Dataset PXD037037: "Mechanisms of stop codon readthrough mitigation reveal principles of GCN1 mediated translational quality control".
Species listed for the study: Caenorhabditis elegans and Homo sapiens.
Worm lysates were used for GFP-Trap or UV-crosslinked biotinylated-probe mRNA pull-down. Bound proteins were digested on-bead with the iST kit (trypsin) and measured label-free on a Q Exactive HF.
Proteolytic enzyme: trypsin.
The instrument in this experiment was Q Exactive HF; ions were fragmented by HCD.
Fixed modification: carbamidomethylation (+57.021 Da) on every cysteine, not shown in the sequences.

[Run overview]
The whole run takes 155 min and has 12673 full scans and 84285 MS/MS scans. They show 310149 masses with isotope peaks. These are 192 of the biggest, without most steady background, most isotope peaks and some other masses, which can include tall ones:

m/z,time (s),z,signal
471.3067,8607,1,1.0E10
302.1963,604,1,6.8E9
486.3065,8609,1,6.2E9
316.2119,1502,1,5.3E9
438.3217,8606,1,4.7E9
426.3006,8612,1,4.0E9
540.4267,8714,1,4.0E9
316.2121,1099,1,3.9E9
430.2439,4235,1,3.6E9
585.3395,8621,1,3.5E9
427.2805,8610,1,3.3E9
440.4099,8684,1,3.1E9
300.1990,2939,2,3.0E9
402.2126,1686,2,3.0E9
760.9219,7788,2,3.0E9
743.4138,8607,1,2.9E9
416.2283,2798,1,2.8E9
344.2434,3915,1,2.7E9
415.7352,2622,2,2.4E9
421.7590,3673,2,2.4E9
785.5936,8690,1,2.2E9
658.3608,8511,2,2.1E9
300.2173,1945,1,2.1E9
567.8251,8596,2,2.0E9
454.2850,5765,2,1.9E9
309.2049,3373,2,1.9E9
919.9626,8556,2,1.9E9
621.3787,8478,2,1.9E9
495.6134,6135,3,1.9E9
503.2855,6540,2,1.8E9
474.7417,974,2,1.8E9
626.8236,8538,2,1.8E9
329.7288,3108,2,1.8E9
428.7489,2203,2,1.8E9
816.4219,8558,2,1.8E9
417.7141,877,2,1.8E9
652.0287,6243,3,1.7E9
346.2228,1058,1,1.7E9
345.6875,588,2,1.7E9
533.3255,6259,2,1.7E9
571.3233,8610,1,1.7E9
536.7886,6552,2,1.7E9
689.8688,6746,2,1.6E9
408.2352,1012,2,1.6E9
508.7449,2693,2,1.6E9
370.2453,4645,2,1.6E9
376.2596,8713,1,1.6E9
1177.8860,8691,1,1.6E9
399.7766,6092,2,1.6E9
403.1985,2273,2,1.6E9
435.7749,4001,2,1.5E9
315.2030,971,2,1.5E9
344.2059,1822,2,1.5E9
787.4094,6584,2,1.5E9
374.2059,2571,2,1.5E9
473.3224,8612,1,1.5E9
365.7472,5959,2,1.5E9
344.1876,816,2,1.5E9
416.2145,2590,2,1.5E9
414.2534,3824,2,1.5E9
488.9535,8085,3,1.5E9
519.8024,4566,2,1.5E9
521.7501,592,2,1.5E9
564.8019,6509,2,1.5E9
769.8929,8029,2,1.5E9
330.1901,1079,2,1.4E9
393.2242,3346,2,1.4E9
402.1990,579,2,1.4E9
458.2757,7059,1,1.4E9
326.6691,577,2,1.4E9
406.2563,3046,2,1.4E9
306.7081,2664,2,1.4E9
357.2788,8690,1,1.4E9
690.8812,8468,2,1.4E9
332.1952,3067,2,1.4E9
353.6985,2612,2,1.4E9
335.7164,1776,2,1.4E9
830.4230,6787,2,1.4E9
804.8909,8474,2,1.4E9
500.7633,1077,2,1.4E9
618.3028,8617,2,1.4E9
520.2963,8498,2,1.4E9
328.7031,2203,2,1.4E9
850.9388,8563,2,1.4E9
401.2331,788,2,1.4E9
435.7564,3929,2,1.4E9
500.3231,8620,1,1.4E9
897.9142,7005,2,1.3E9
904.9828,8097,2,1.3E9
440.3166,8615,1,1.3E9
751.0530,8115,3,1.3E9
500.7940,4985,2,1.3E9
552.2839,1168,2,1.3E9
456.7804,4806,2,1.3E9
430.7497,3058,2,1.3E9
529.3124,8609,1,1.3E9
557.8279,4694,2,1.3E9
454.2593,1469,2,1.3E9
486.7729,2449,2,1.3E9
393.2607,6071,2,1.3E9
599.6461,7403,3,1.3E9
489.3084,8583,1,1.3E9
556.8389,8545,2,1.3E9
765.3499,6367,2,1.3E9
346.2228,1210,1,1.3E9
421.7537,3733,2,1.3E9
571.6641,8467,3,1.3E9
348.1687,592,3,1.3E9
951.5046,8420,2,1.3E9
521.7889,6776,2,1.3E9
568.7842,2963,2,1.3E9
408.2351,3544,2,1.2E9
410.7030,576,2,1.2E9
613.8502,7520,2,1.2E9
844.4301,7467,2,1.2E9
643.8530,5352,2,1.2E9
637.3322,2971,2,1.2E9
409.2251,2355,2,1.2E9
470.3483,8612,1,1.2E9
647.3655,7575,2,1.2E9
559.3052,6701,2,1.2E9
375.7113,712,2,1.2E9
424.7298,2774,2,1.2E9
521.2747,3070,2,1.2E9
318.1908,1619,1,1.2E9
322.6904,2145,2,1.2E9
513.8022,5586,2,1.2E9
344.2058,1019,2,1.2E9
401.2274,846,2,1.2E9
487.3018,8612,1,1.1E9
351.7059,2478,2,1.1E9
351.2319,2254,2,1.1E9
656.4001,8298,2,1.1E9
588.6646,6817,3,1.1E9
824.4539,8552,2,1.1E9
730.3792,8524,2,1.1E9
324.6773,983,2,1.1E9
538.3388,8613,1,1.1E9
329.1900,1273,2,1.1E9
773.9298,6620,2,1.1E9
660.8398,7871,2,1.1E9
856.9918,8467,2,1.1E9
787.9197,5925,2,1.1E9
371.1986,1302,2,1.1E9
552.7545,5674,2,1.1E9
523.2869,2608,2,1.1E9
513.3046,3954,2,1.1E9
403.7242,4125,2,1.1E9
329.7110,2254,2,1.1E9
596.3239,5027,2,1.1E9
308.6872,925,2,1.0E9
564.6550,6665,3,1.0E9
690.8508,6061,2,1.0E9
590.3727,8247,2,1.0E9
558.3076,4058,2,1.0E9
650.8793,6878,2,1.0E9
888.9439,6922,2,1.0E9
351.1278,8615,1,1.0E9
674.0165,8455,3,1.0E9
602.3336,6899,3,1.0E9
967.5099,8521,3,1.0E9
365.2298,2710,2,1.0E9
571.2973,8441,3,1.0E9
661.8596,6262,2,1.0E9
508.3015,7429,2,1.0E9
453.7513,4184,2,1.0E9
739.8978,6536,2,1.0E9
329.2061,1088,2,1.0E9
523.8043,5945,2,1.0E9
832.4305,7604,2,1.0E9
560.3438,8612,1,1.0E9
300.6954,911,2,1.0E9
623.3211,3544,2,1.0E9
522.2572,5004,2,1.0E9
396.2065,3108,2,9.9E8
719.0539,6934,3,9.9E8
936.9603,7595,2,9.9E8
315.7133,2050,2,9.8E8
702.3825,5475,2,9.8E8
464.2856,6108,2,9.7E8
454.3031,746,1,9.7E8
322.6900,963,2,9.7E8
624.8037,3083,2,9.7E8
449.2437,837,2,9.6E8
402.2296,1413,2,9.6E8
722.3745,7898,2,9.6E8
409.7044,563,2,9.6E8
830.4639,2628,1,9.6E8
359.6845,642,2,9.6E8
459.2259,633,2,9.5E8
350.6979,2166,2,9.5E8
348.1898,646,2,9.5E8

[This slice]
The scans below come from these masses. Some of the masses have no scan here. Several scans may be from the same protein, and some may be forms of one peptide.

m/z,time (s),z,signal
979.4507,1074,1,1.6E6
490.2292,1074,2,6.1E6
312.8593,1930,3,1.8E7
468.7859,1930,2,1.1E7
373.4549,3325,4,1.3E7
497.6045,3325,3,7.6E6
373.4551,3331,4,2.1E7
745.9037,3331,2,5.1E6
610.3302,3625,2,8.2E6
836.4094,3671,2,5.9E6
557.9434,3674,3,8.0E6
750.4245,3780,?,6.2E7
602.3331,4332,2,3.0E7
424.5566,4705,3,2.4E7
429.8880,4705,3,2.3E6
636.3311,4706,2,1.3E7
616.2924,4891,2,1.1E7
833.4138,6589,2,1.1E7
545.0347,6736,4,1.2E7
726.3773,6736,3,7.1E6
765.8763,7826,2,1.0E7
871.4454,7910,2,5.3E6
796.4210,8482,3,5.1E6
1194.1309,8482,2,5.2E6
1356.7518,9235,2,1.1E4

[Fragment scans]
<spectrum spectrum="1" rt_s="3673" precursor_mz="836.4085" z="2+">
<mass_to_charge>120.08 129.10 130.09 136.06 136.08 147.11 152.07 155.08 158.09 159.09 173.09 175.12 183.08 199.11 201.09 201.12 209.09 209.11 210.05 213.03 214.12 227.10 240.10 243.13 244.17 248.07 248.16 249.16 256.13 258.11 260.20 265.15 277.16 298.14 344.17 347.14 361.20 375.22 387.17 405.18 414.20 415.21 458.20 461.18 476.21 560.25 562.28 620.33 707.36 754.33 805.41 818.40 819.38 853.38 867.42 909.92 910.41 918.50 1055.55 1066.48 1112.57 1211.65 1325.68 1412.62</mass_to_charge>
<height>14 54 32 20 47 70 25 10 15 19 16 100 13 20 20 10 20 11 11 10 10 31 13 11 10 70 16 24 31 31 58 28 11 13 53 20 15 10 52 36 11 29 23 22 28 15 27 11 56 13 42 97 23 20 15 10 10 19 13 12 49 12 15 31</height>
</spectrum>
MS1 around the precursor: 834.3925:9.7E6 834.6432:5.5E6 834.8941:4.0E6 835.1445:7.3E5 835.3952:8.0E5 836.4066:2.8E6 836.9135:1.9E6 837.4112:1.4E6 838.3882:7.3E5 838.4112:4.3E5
Ions assigned:
  129.10 y1-18
  130.09 y1-17
  147.11 y1
  248.07 b2
  260.20 y2
  347.14 b3
  375.22 y3
  461.18 b4
  560.25 b5
  620.33 y6
  754.33 b7
  805.41 y8
  867.42 b8
  918.50 y9
  1055.55 y10
  1112.57 y11
  1211.65 y12
  1325.68 y13
  1412.62 b14
Peptide matches:
* SCVNVGHLGQSSADLK, probability 0.99
From: Ribosomal L1 domain-containing protein (CELE_F53F4.11, Q20720)

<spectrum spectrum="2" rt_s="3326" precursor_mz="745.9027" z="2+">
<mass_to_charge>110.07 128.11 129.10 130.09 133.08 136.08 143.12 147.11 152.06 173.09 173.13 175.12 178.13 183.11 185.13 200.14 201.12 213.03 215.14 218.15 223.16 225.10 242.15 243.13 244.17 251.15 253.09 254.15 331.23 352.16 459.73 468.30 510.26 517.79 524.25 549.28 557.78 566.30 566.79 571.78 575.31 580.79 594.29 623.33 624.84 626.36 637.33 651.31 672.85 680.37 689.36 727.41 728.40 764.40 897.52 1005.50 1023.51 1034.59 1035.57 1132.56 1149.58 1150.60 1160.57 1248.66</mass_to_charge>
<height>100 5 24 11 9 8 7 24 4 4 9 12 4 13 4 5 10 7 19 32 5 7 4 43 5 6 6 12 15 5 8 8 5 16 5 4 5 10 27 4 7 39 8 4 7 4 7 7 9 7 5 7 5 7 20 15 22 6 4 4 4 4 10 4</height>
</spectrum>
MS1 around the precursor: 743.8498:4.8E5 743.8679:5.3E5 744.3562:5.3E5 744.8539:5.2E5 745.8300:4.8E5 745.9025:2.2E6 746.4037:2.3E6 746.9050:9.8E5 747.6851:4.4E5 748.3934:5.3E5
Ions assigned:
  110.07 Imm-H
  129.10 y1-18
  130.09 y1-17
  147.11 y1
  185.13 int IA
  200.14 y2-18
  201.12 y2-17
  215.14 a2
  218.15 y2
  223.16 int HI-28
  225.10 int DH-28
  243.13 b2
  251.15 int HI
  253.09 int DH
  331.23 y3
  352.16 int VDH
  468.30 y4
  517.79 y10^2
  566.30 y11-18^2
  566.79 y11-17^2
  571.78 b11-18^2
  575.31 y11^2
  580.79 b11^2
  594.29 b5
  624.84 y12^2
  626.36 y6
  637.33 b12^2
  651.31 b6
  672.85 b13^2
  689.36 y13^2
  727.41 y7
  764.40 b7
  897.52 y9
  1005.50 b10-18
  1023.51 b10
  1034.59 y10
  1132.56 y11-17
  1160.57 b11
  1248.66 y12
Peptide matches:
* IEVDHGLTSAHIAK, probability 0.99
From: Ribosomal L1 domain-containing protein (CELE_F53F4.11, Q20720)

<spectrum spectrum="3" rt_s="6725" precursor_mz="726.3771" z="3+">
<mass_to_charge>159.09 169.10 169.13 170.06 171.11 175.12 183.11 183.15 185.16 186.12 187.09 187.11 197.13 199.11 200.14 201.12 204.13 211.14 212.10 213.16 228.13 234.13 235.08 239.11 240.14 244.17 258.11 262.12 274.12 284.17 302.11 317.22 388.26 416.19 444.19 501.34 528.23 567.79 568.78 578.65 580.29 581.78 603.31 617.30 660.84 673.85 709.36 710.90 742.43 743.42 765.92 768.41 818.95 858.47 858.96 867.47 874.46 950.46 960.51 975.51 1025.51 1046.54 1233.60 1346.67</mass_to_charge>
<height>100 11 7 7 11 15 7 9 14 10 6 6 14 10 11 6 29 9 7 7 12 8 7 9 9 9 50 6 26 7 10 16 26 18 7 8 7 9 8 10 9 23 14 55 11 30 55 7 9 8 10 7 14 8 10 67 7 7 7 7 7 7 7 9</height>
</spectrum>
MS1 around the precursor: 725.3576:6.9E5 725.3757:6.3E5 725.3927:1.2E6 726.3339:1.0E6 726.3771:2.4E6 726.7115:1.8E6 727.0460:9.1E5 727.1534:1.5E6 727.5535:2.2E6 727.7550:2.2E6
Ions assigned:
  159.09 Imm-W
  186.12 y2-18
  187.11 y2-17
  204.13 y2
  258.11 b3
  317.22 y3
  388.26 y4
  416.19 a4
  444.19 b4
  501.34 y5
  528.23 int PTDVD
  710.90 y13^2
  818.95 y15^2
  858.47 y16-18^2
  858.96 y16-17^2
  867.47 y16^2
  960.51 y17^2
Peptide matches:
* AADWPTDVDNRINHAIAIGK, probability 0.90
From: Pyruvate kinase (pyk-1, B7WNA0)

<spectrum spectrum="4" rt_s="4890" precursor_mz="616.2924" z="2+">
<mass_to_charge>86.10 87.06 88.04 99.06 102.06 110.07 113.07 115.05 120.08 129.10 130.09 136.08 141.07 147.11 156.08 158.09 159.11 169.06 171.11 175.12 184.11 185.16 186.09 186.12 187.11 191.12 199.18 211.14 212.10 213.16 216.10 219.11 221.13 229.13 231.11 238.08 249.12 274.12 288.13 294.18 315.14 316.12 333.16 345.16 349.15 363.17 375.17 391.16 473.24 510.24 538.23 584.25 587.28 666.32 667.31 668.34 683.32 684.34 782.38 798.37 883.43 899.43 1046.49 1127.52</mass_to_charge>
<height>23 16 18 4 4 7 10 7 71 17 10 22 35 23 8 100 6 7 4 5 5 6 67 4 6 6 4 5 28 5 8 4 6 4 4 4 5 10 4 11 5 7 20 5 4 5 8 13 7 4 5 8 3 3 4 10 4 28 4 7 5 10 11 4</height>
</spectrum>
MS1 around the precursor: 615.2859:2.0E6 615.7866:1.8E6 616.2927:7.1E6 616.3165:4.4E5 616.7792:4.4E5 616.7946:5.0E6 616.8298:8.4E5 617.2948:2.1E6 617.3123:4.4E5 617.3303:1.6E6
Ions assigned: no assignments
Peptide matches: none found

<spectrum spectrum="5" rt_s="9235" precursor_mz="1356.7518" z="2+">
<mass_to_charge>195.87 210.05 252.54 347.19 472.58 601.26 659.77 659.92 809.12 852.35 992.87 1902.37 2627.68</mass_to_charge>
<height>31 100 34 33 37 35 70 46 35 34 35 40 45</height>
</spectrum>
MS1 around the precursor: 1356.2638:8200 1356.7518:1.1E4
Ions assigned:
  347.19 y3
Peptide matches:
* M[Oxidation]LTLYKNLEIEVTPHVEILLEAK, probability 0.60
* anything else, probability 0.40
From: Double-strand telomeric DNA-binding proteins 1 (tebp-1, O62329), if the peptide is right

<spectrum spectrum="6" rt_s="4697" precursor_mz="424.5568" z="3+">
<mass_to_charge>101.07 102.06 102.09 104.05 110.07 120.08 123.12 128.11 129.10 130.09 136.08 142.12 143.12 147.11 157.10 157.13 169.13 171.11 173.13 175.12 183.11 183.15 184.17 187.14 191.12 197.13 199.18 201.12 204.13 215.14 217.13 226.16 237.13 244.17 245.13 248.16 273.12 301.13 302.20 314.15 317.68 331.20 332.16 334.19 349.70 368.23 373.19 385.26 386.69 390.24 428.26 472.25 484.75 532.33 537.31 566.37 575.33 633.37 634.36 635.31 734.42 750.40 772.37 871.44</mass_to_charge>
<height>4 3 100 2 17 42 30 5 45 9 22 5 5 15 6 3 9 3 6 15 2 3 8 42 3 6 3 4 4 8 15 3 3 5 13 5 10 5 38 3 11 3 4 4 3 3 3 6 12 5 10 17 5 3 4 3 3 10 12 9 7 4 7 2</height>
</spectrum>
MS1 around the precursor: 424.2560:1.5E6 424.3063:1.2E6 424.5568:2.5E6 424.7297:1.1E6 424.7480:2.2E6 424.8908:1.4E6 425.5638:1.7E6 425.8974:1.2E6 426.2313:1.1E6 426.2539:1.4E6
Ions assigned:
  102.06 Imm-E
  110.07 Imm-H
  120.08 Imm-F
  129.10 a2
  136.08 Imm-Y
  157.10 b2
  175.12 y1
  332.16 int YPA
  334.19 int PVH
  386.69 y6^2
  472.25 y4
  484.75 b9^2
  635.31 y5
  772.37 y6
  871.44 y7
Peptide matches:
* GVFPVHYPAER, probability 0.99
From: Pyruvate kinase (pyk-1, B7WNA0)

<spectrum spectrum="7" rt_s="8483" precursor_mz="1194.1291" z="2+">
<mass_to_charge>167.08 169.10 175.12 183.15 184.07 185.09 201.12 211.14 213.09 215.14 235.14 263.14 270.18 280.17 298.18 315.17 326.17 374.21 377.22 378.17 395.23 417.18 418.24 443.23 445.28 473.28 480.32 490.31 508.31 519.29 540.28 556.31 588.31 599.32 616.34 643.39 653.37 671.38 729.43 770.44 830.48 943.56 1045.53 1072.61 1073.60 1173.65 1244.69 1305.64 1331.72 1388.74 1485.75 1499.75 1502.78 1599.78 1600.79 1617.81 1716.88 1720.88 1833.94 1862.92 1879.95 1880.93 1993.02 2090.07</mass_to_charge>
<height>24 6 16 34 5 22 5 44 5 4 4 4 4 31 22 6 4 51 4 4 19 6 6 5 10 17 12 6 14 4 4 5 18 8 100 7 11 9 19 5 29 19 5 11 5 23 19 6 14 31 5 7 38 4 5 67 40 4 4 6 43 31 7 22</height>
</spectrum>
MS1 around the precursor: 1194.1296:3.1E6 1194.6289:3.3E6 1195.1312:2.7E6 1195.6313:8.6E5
Ions assigned:
  167.08 b2-18
  175.12 y1
  183.15 int LP-28
  185.09 b2
  201.12 int SL
  211.14 int LP
  215.14 int IT
  235.14 int YV-28
  263.14 int YV
  270.18 a3
  280.17 b3-18
  298.18 b3
  374.21 int PIY
  377.22 b4-18
  378.17 int YVD
  395.23 b4
  418.24 y4
  473.28 int PIYV
  480.32 a5
  490.31 b5-18
  508.31 b5
  519.29 y5
  588.31 int PIYVD
  599.32 y6-17
  616.34 y6
  643.39 a6
  653.37 b6-18
  671.38 b6
  729.43 y7
  770.44 b7
  830.48 y8
  943.56 y9
  1045.53 y20^2
  1072.61 y10
  1173.65 y11
  1244.69 y12
  1331.72 y13
  1388.74 y14
  1485.75 y15-17
  1502.78 y15
  1599.78 y16-18
  1600.79 y16-17
  1617.81 y16
  1716.88 y17
  1862.92 y18-17
  1879.95 y18
  1993.02 y19
  2090.07 y20
Peptide matches:
* PSLPIYVDNGSATEITLPTGSVR, probability 0.98
From: Ribosomal L1 domain-containing protein (CELE_F53F4.11, Q20720)

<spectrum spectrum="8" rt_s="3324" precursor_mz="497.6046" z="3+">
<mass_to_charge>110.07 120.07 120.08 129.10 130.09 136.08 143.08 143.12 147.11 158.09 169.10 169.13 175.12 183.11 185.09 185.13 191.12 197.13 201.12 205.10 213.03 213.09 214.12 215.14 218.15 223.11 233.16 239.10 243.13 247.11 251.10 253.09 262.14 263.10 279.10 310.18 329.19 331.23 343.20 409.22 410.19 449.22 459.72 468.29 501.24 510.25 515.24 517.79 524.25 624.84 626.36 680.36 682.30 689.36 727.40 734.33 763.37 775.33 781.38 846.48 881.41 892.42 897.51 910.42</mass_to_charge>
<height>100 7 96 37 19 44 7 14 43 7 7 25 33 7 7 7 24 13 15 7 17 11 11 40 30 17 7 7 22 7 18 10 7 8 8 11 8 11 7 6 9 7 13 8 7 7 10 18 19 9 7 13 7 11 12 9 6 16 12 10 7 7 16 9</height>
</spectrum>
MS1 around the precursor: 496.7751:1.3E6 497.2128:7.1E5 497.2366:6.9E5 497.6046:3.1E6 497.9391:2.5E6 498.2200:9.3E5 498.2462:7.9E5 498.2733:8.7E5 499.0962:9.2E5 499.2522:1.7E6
Same neutral mass as scan 2, at another charge and at about the same time. Recurring here: that scan's y3, y4, y6, y7, y9, y10^2, y12^2 and y13^2.
Ions assigned:
  110.07 Imm-H
  129.10 y1-18
  130.09 y1-17
  147.11 y1
  201.12 y2-17
  215.14 a2
  218.15 y2
  243.13 b2
  331.23 y3
  468.29 y4
  517.79 y10^2
  624.84 y12^2
  626.36 y6
  680.36 y13-18^2
  689.36 y13^2
  727.40 y7
  897.51 y9
Peptide matches:
* IEVDHGLTSAHIAK, probability 0.99
From: Ribosomal L1 domain-containing protein (CELE_F53F4.11, Q20720)

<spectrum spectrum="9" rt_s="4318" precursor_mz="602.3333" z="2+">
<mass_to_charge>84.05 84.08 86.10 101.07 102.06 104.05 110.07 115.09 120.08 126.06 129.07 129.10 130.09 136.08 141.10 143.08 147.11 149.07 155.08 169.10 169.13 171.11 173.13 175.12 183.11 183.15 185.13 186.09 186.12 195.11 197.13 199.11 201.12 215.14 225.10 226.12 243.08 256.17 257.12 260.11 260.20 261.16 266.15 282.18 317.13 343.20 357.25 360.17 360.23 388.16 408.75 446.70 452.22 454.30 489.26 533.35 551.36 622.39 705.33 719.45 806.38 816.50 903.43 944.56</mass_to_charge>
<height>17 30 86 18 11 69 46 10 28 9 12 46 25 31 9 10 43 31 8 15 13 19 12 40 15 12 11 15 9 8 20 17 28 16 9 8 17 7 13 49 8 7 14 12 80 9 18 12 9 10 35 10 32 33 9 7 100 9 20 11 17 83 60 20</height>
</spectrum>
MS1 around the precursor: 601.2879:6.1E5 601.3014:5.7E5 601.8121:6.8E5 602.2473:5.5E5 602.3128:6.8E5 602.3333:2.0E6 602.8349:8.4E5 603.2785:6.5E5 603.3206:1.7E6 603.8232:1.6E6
Ions assigned:
  84.05 Imm-Q-17
  84.08 Imm-K-17
  86.10 Imm-L/I
  101.07 Imm-Q
  104.05 Imm-M
  129.07 int GA
  129.10 y1-18
  130.09 y1-17
  141.10 int AP-28
  147.11 y1
  169.10 int AP
  186.09 int QG
  195.11 int PP
  226.12 int GAP
  243.08 b2-17
  257.12 int QGA
  260.11 b2
  260.20 y2
  266.15 int APP
  317.13 b3
  357.25 y3
  360.17 a4
  360.23 y7^2
  388.16 b4
  408.75 y8^2
  454.30 y4
  551.36 y5
  622.39 y6
  719.45 y7
  816.50 y8
  944.56 y10
Peptide matches:
* MQGAPPAPPPLK, probability 0.99
From: Uncharacterized protein (C08F8.9, Q7YX96)

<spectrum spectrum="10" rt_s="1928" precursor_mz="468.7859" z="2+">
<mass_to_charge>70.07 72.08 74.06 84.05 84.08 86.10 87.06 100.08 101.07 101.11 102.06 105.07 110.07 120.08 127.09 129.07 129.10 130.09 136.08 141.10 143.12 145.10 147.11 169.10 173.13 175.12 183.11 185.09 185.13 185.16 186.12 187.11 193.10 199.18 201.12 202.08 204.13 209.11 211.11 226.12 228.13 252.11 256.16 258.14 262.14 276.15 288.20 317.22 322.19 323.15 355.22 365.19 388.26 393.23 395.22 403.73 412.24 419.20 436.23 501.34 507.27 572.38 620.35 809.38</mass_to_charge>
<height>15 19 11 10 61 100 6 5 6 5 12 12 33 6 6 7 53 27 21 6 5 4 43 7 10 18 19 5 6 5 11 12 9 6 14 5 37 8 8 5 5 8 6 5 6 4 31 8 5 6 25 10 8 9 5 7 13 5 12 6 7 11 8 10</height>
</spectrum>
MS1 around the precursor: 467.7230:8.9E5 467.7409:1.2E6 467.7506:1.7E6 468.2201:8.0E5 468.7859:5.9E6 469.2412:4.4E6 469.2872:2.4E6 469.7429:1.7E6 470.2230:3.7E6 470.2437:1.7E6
Relative to scan 3, the neutral mass is about 1240.55 Da lighter. The peaks in common include scan 3's y2, y3, y4 and y5.
Ions assigned:
  84.08 Imm-K-17
  86.10 Imm-L/I
  87.06 Imm-N
  101.11 Imm-K
  110.07 Imm-H
  129.10 y1-18
  130.09 y1-17
  147.11 y1
  185.13 int AI
  186.12 y2-18
  187.11 y2-17
  204.13 y2
  211.11 b2-17
  228.13 b2
  252.11 int NH
  256.16 int AIA
  317.22 y3
  322.19 int HAI
  323.15 int NHA
  355.22 y7^2
  365.19 b3
  388.26 y4
  393.23 int HAIA
  403.73 y8-17^2
  412.24 y8^2
  419.20 b4-17
  436.23 b4
  501.34 y5
  572.38 y6
  620.35 b6
Peptide matches:
* INHAIAIGK, probability 0.99
From: Pyruvate kinase (pyk-1, B7WNA0)

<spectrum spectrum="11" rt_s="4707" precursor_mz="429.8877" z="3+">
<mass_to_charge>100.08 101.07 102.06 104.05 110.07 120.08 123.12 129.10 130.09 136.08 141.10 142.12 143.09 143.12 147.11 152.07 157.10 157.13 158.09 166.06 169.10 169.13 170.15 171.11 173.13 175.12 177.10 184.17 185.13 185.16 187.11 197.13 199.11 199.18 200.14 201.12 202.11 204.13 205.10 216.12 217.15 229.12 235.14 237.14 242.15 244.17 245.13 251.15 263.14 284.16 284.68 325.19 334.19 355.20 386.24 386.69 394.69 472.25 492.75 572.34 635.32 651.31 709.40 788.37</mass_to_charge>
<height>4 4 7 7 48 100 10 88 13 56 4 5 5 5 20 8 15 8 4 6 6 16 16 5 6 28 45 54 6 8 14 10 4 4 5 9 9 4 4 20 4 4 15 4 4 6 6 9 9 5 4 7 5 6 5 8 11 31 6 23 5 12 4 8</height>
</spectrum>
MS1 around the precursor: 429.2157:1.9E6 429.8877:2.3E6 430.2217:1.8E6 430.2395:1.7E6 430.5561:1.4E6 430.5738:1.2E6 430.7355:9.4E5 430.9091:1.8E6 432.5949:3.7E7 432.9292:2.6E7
Compared with scan 6, this peptide measures about 15.99 Da heavier. Recurring here: that scan's b2, y1, y4 and y5. Moved by the same mass, divided by the ion's charge: scan 6's b9^2 to 492.75, y6 to 788.37, y6^2 to 394.69.
Ions assigned:
  102.06 Imm-E
  110.07 Imm-H
  120.08 Imm-F
  129.10 a2
  136.08 Imm-Y
  141.10 int PA-28
  157.10 b2
  158.09 y1-17
  169.10 int PA
  169.13 int PV-28
  175.12 y1
  197.13 int PV
  245.13 int FP
  394.69 y6^2
  472.25 y4
  492.75 b9^2
  635.32 y5
  788.37 y6
Peptide matches:
* GVFPVH[Oxidation]YPAER, probability 0.65
* GVFP[Oxidation]VHYPAER, probability 0.05
* anything else, probability 0.30
These differ only in where the modification sits.
From: Pyruvate kinase (pyk-1, B7WNA0), if the peptide is right

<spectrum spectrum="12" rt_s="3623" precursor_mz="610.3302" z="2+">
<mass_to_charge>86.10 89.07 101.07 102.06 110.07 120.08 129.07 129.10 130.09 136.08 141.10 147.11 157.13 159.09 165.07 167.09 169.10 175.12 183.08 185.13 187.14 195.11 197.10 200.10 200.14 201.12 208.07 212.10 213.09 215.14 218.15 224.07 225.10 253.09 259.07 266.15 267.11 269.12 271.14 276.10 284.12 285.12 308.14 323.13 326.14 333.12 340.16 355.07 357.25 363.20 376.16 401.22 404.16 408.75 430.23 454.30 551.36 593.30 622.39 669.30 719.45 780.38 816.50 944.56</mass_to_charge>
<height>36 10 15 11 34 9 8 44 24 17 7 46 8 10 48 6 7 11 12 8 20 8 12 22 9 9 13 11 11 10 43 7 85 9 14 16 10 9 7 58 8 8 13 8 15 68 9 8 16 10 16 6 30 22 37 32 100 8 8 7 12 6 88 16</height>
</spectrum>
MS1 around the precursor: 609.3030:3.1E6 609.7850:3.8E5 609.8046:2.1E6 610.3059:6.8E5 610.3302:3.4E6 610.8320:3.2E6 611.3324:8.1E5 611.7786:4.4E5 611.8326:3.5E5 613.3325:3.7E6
Relative to scan 9, this peptide measures about 15.99 Da heavier. The peaks in common include that scan's y3, y4, y5, y6, y7, y8, y8^2 and y10. Moved by the same mass: that scan's b2 to 276.10, b3 to 333.12, b4 to 404.16.
Ions assigned:
  86.10 Imm-L/I
  101.07 Imm-Q
  129.07 int GA
  129.10 y1-18
  130.09 y1-17
  141.10 int AP-28
  147.11 y1
  169.10 int AP
  195.11 int PP
  212.10 b2-64
  259.07 b2-17
  266.15 int APP
  269.12 b3-64
  276.10 b2
  333.12 b3
  340.16 b4-64
  357.25 y3
  363.20 int PPAP
  376.16 a4
  404.16 b4
  408.75 y8^2
  454.30 y4
  551.36 y5
  622.39 y6
  669.30 b7
  719.45 y7
  816.50 y8
  944.56 y10
Peptide matches:
* M[Oxidation]QGAPPAPPPLK, probability 0.99
From: Uncharacterized protein (C08F8.9, Q7YX96)

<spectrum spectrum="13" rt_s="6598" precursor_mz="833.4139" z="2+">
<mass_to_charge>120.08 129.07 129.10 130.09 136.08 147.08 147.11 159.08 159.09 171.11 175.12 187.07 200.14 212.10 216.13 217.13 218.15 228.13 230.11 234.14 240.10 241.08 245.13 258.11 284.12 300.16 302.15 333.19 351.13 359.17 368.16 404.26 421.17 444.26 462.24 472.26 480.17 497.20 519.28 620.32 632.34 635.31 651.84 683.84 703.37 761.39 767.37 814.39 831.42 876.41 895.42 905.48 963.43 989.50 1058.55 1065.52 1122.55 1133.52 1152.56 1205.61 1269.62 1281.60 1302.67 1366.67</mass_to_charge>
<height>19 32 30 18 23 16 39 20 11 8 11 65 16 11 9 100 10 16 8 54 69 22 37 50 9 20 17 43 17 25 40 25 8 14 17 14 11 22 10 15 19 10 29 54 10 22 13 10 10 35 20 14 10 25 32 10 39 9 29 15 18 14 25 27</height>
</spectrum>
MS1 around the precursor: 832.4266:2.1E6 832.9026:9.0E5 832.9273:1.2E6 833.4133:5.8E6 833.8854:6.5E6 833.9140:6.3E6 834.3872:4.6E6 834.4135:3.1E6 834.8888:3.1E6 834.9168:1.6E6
Ions assigned:
  120.08 Imm-F
  129.10 y1-18
  130.09 y1-17
  147.11 y1
  159.08 a2
  187.07 b2
  216.13 y2-18
  228.13 int GGI
  234.14 y2
  300.16 b3
  302.15 int PFG
  359.17 int PFGG
  472.26 int PFGGI
  519.28 y5
  620.32 y6
  635.31 y12^2
  651.84 y13-64^2
  683.84 y13^2
  767.37 y7
  831.42 y8-64
  895.42 y8
  1058.55 y11-64
  1065.52 y10
  1122.55 y11
  1205.61 y12-64
  1269.62 y12
  1302.67 y13-64
  1366.67 y13
Peptide matches:
* GEIPFGGIQM[Oxidation]TDGISK, probability 0.99
From: Acetyl-CoA C-acetyltransferase (CELE_T02G5.7, Q22101)
Likely interfering peptide: EQQEYLDEGLEWK/2 at m/z 833.89, with b2 258.11, y2 333.19, y3 462.24, y5 632.34, y6 761.39, y7 876.41, y8 989.50, y9 1152.56, y10 1281.60

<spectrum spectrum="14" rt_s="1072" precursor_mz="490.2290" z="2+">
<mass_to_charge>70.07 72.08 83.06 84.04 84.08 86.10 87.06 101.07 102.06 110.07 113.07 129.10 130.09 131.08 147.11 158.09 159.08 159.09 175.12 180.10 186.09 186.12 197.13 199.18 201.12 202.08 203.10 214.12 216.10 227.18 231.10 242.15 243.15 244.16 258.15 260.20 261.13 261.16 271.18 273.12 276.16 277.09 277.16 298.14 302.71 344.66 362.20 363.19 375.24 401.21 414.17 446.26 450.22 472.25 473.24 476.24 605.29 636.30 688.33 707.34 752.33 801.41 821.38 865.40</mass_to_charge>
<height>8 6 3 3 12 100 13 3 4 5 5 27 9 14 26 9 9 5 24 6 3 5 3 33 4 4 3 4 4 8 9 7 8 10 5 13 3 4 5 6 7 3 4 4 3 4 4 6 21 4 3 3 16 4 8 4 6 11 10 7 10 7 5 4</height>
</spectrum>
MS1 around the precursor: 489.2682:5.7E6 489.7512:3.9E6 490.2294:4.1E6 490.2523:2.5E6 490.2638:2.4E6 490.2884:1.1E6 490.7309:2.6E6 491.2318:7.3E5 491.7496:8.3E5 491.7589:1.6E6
Ions assigned:
  84.04 Imm-E-18
  84.08 Imm-K-17
  87.06 Imm-N
  102.06 Imm-E
  129.10 y1-18
  130.09 y1-17
  131.08 a2
  147.11 y1
  159.08 b2
  159.09 Imm-W
  258.15 y2-18
  273.12 b3
  276.16 y2
  363.19 y3
  450.22 y4
  636.30 y5
  707.34 y6
  821.38 y7
Peptide matches:
* ASNAWSSEK, probability 0.99
From: Acetyl-CoA C-acetyltransferase (CELE_T02G5.7, Q22101)

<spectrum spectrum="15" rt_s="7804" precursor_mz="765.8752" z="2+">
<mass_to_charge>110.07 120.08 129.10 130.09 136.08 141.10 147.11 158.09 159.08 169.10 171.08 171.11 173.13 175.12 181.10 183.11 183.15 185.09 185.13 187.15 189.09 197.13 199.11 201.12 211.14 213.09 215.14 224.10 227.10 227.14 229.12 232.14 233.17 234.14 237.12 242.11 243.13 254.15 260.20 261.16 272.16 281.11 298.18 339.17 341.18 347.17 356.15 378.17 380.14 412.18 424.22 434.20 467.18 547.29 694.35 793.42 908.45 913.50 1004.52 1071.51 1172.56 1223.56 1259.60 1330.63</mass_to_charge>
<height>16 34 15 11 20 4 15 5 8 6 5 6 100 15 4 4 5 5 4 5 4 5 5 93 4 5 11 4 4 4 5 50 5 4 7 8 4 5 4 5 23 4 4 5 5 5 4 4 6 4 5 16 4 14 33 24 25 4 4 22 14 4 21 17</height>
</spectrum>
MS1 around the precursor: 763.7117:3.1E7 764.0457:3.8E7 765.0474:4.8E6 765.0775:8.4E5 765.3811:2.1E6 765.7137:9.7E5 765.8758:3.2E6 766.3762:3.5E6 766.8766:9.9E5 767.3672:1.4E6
Ions assigned:
  120.08 Imm-F
  136.08 Imm-Y
  158.09 y1-17
  159.08 int AS
  171.08 int ST-18
  173.13 a2
  175.12 y1
  183.11 b2-18
  185.13 int LA
  189.09 int ST
  201.12 b2
  232.14 y2
  233.17 int FL-28
  254.15 b3-18
  261.16 int FL
  272.16 b3
  341.18 b4-18
  347.17 y3
  378.17 int YDV
  380.14 int TYD
  434.20 y4
  467.18 int STYD
  547.29 y5
  694.35 y6
  793.42 y7
  908.45 y8
  1071.51 y9
  1172.56 y10
  1259.60 y11
  1330.63 y12
Peptide matches:
* SLASTYDVFLSDGR, probability 0.99
From: Ribosomal L1 domain-containing protein (CELE_F53F4.11, Q20720)

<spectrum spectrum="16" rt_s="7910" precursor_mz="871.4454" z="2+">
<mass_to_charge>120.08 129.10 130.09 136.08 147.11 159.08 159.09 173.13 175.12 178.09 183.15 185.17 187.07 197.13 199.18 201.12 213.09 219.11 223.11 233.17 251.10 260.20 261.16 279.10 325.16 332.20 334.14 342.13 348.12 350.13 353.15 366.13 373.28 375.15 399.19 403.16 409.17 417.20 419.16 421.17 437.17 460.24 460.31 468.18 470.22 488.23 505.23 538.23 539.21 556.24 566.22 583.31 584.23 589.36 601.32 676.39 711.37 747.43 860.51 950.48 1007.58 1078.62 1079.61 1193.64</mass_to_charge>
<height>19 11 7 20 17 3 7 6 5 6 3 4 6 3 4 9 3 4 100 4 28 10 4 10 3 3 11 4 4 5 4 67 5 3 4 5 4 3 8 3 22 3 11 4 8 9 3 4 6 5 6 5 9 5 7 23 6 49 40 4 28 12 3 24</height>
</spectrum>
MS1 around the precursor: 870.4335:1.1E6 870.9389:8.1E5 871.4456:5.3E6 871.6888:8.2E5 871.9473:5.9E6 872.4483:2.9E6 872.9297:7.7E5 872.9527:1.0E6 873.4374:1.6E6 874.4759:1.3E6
Ions assigned: no assignments
Peptide matches: unassigned

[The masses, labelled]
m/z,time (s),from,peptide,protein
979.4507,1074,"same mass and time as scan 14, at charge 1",ASNAWSSEK,Acetyl-CoA C-acetyltransferase (Q22101)
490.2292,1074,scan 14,ASNAWSSEK,Acetyl-CoA C-acetyltransferase (Q22101)
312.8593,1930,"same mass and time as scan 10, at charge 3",INHAIAIGK,pyk-1
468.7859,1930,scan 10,INHAIAIGK,pyk-1
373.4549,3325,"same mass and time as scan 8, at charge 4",IEVDHGLTSAHIAK,Ribosomal L1 domain-containing protein (Q20720)
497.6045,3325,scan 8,IEVDHGLTSAHIAK,Ribosomal L1 domain-containing protein (Q20720)
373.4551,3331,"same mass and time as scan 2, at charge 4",IEVDHGLTSAHIAK,Ribosomal L1 domain-containing protein (Q20720)
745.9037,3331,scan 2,IEVDHGLTSAHIAK,Ribosomal L1 domain-containing protein (Q20720)
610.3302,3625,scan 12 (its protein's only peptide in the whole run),M[Oxidation]QGAPPAPPPLK,C08F8.9 (rests on one peptide)
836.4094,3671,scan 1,SCVNVGHLGQSSADLK,Ribosomal L1 domain-containing protein (Q20720)
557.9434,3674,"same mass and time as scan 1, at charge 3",SCVNVGHLGQSSADLK,Ribosomal L1 domain-containing protein (Q20720)
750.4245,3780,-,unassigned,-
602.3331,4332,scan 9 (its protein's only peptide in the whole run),MQGAPPAPPPLK,C08F8.9 (rests on one peptide)
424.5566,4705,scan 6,GVFPVHYPAER,pyk-1
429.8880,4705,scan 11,GVFPVH[Oxidation]YPAER (uncertain),"pyk-1, if the peptide is right"
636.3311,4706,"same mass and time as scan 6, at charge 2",GVFPVHYPAER,pyk-1
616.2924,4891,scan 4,unassigned,-
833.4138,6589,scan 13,GEIPFGGIQM[Oxidation]TDGISK,Acetyl-CoA C-acetyltransferase (Q22101)
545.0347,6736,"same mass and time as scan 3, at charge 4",AADWPTDVDNRINHAIAIGK,pyk-1
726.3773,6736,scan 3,AADWPTDVDNRINHAIAIGK,pyk-1
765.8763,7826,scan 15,SLASTYDVFLSDGR,Ribosomal L1 domain-containing protein (Q20720)
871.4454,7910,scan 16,unassigned,-
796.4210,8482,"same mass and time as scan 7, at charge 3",PSLPIYVDNGSATEITLPTGSVR,Ribosomal L1 domain-containing protein (Q20720)
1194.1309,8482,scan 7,PSLPIYVDNGSATEITLPTGSVR,Ribosomal L1 domain-containing protein (Q20720)
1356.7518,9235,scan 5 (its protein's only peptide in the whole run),M[Oxidation]LTLYKNLEIEVTPHVEILLEAK (uncertain),"tebp-1, if the peptide is right (rests on one peptide)"

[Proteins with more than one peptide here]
- Scans 1, 2, 7, 8 and 15: 4 peptides of Ribosomal L1 domain-containing protein (CELE_F53F4.11, Q20720). These scans cover residues 267-280, 299-312, 363-378 and 411-433 of its 543 residues.
- Scans 3, 6 and 10: 3 peptides of Pyruvate kinase (pyk-1, B7WNA0). These scans cover residues 850-880 of its 913 residues. Scan 11 may belong here too.
- Scans 13 and 14: 2 peptides of Acetyl-CoA C-acetyltransferase (CELE_T02G5.7, Q22101). These scans cover residues 130-145 and 186-194 of its 390 residues.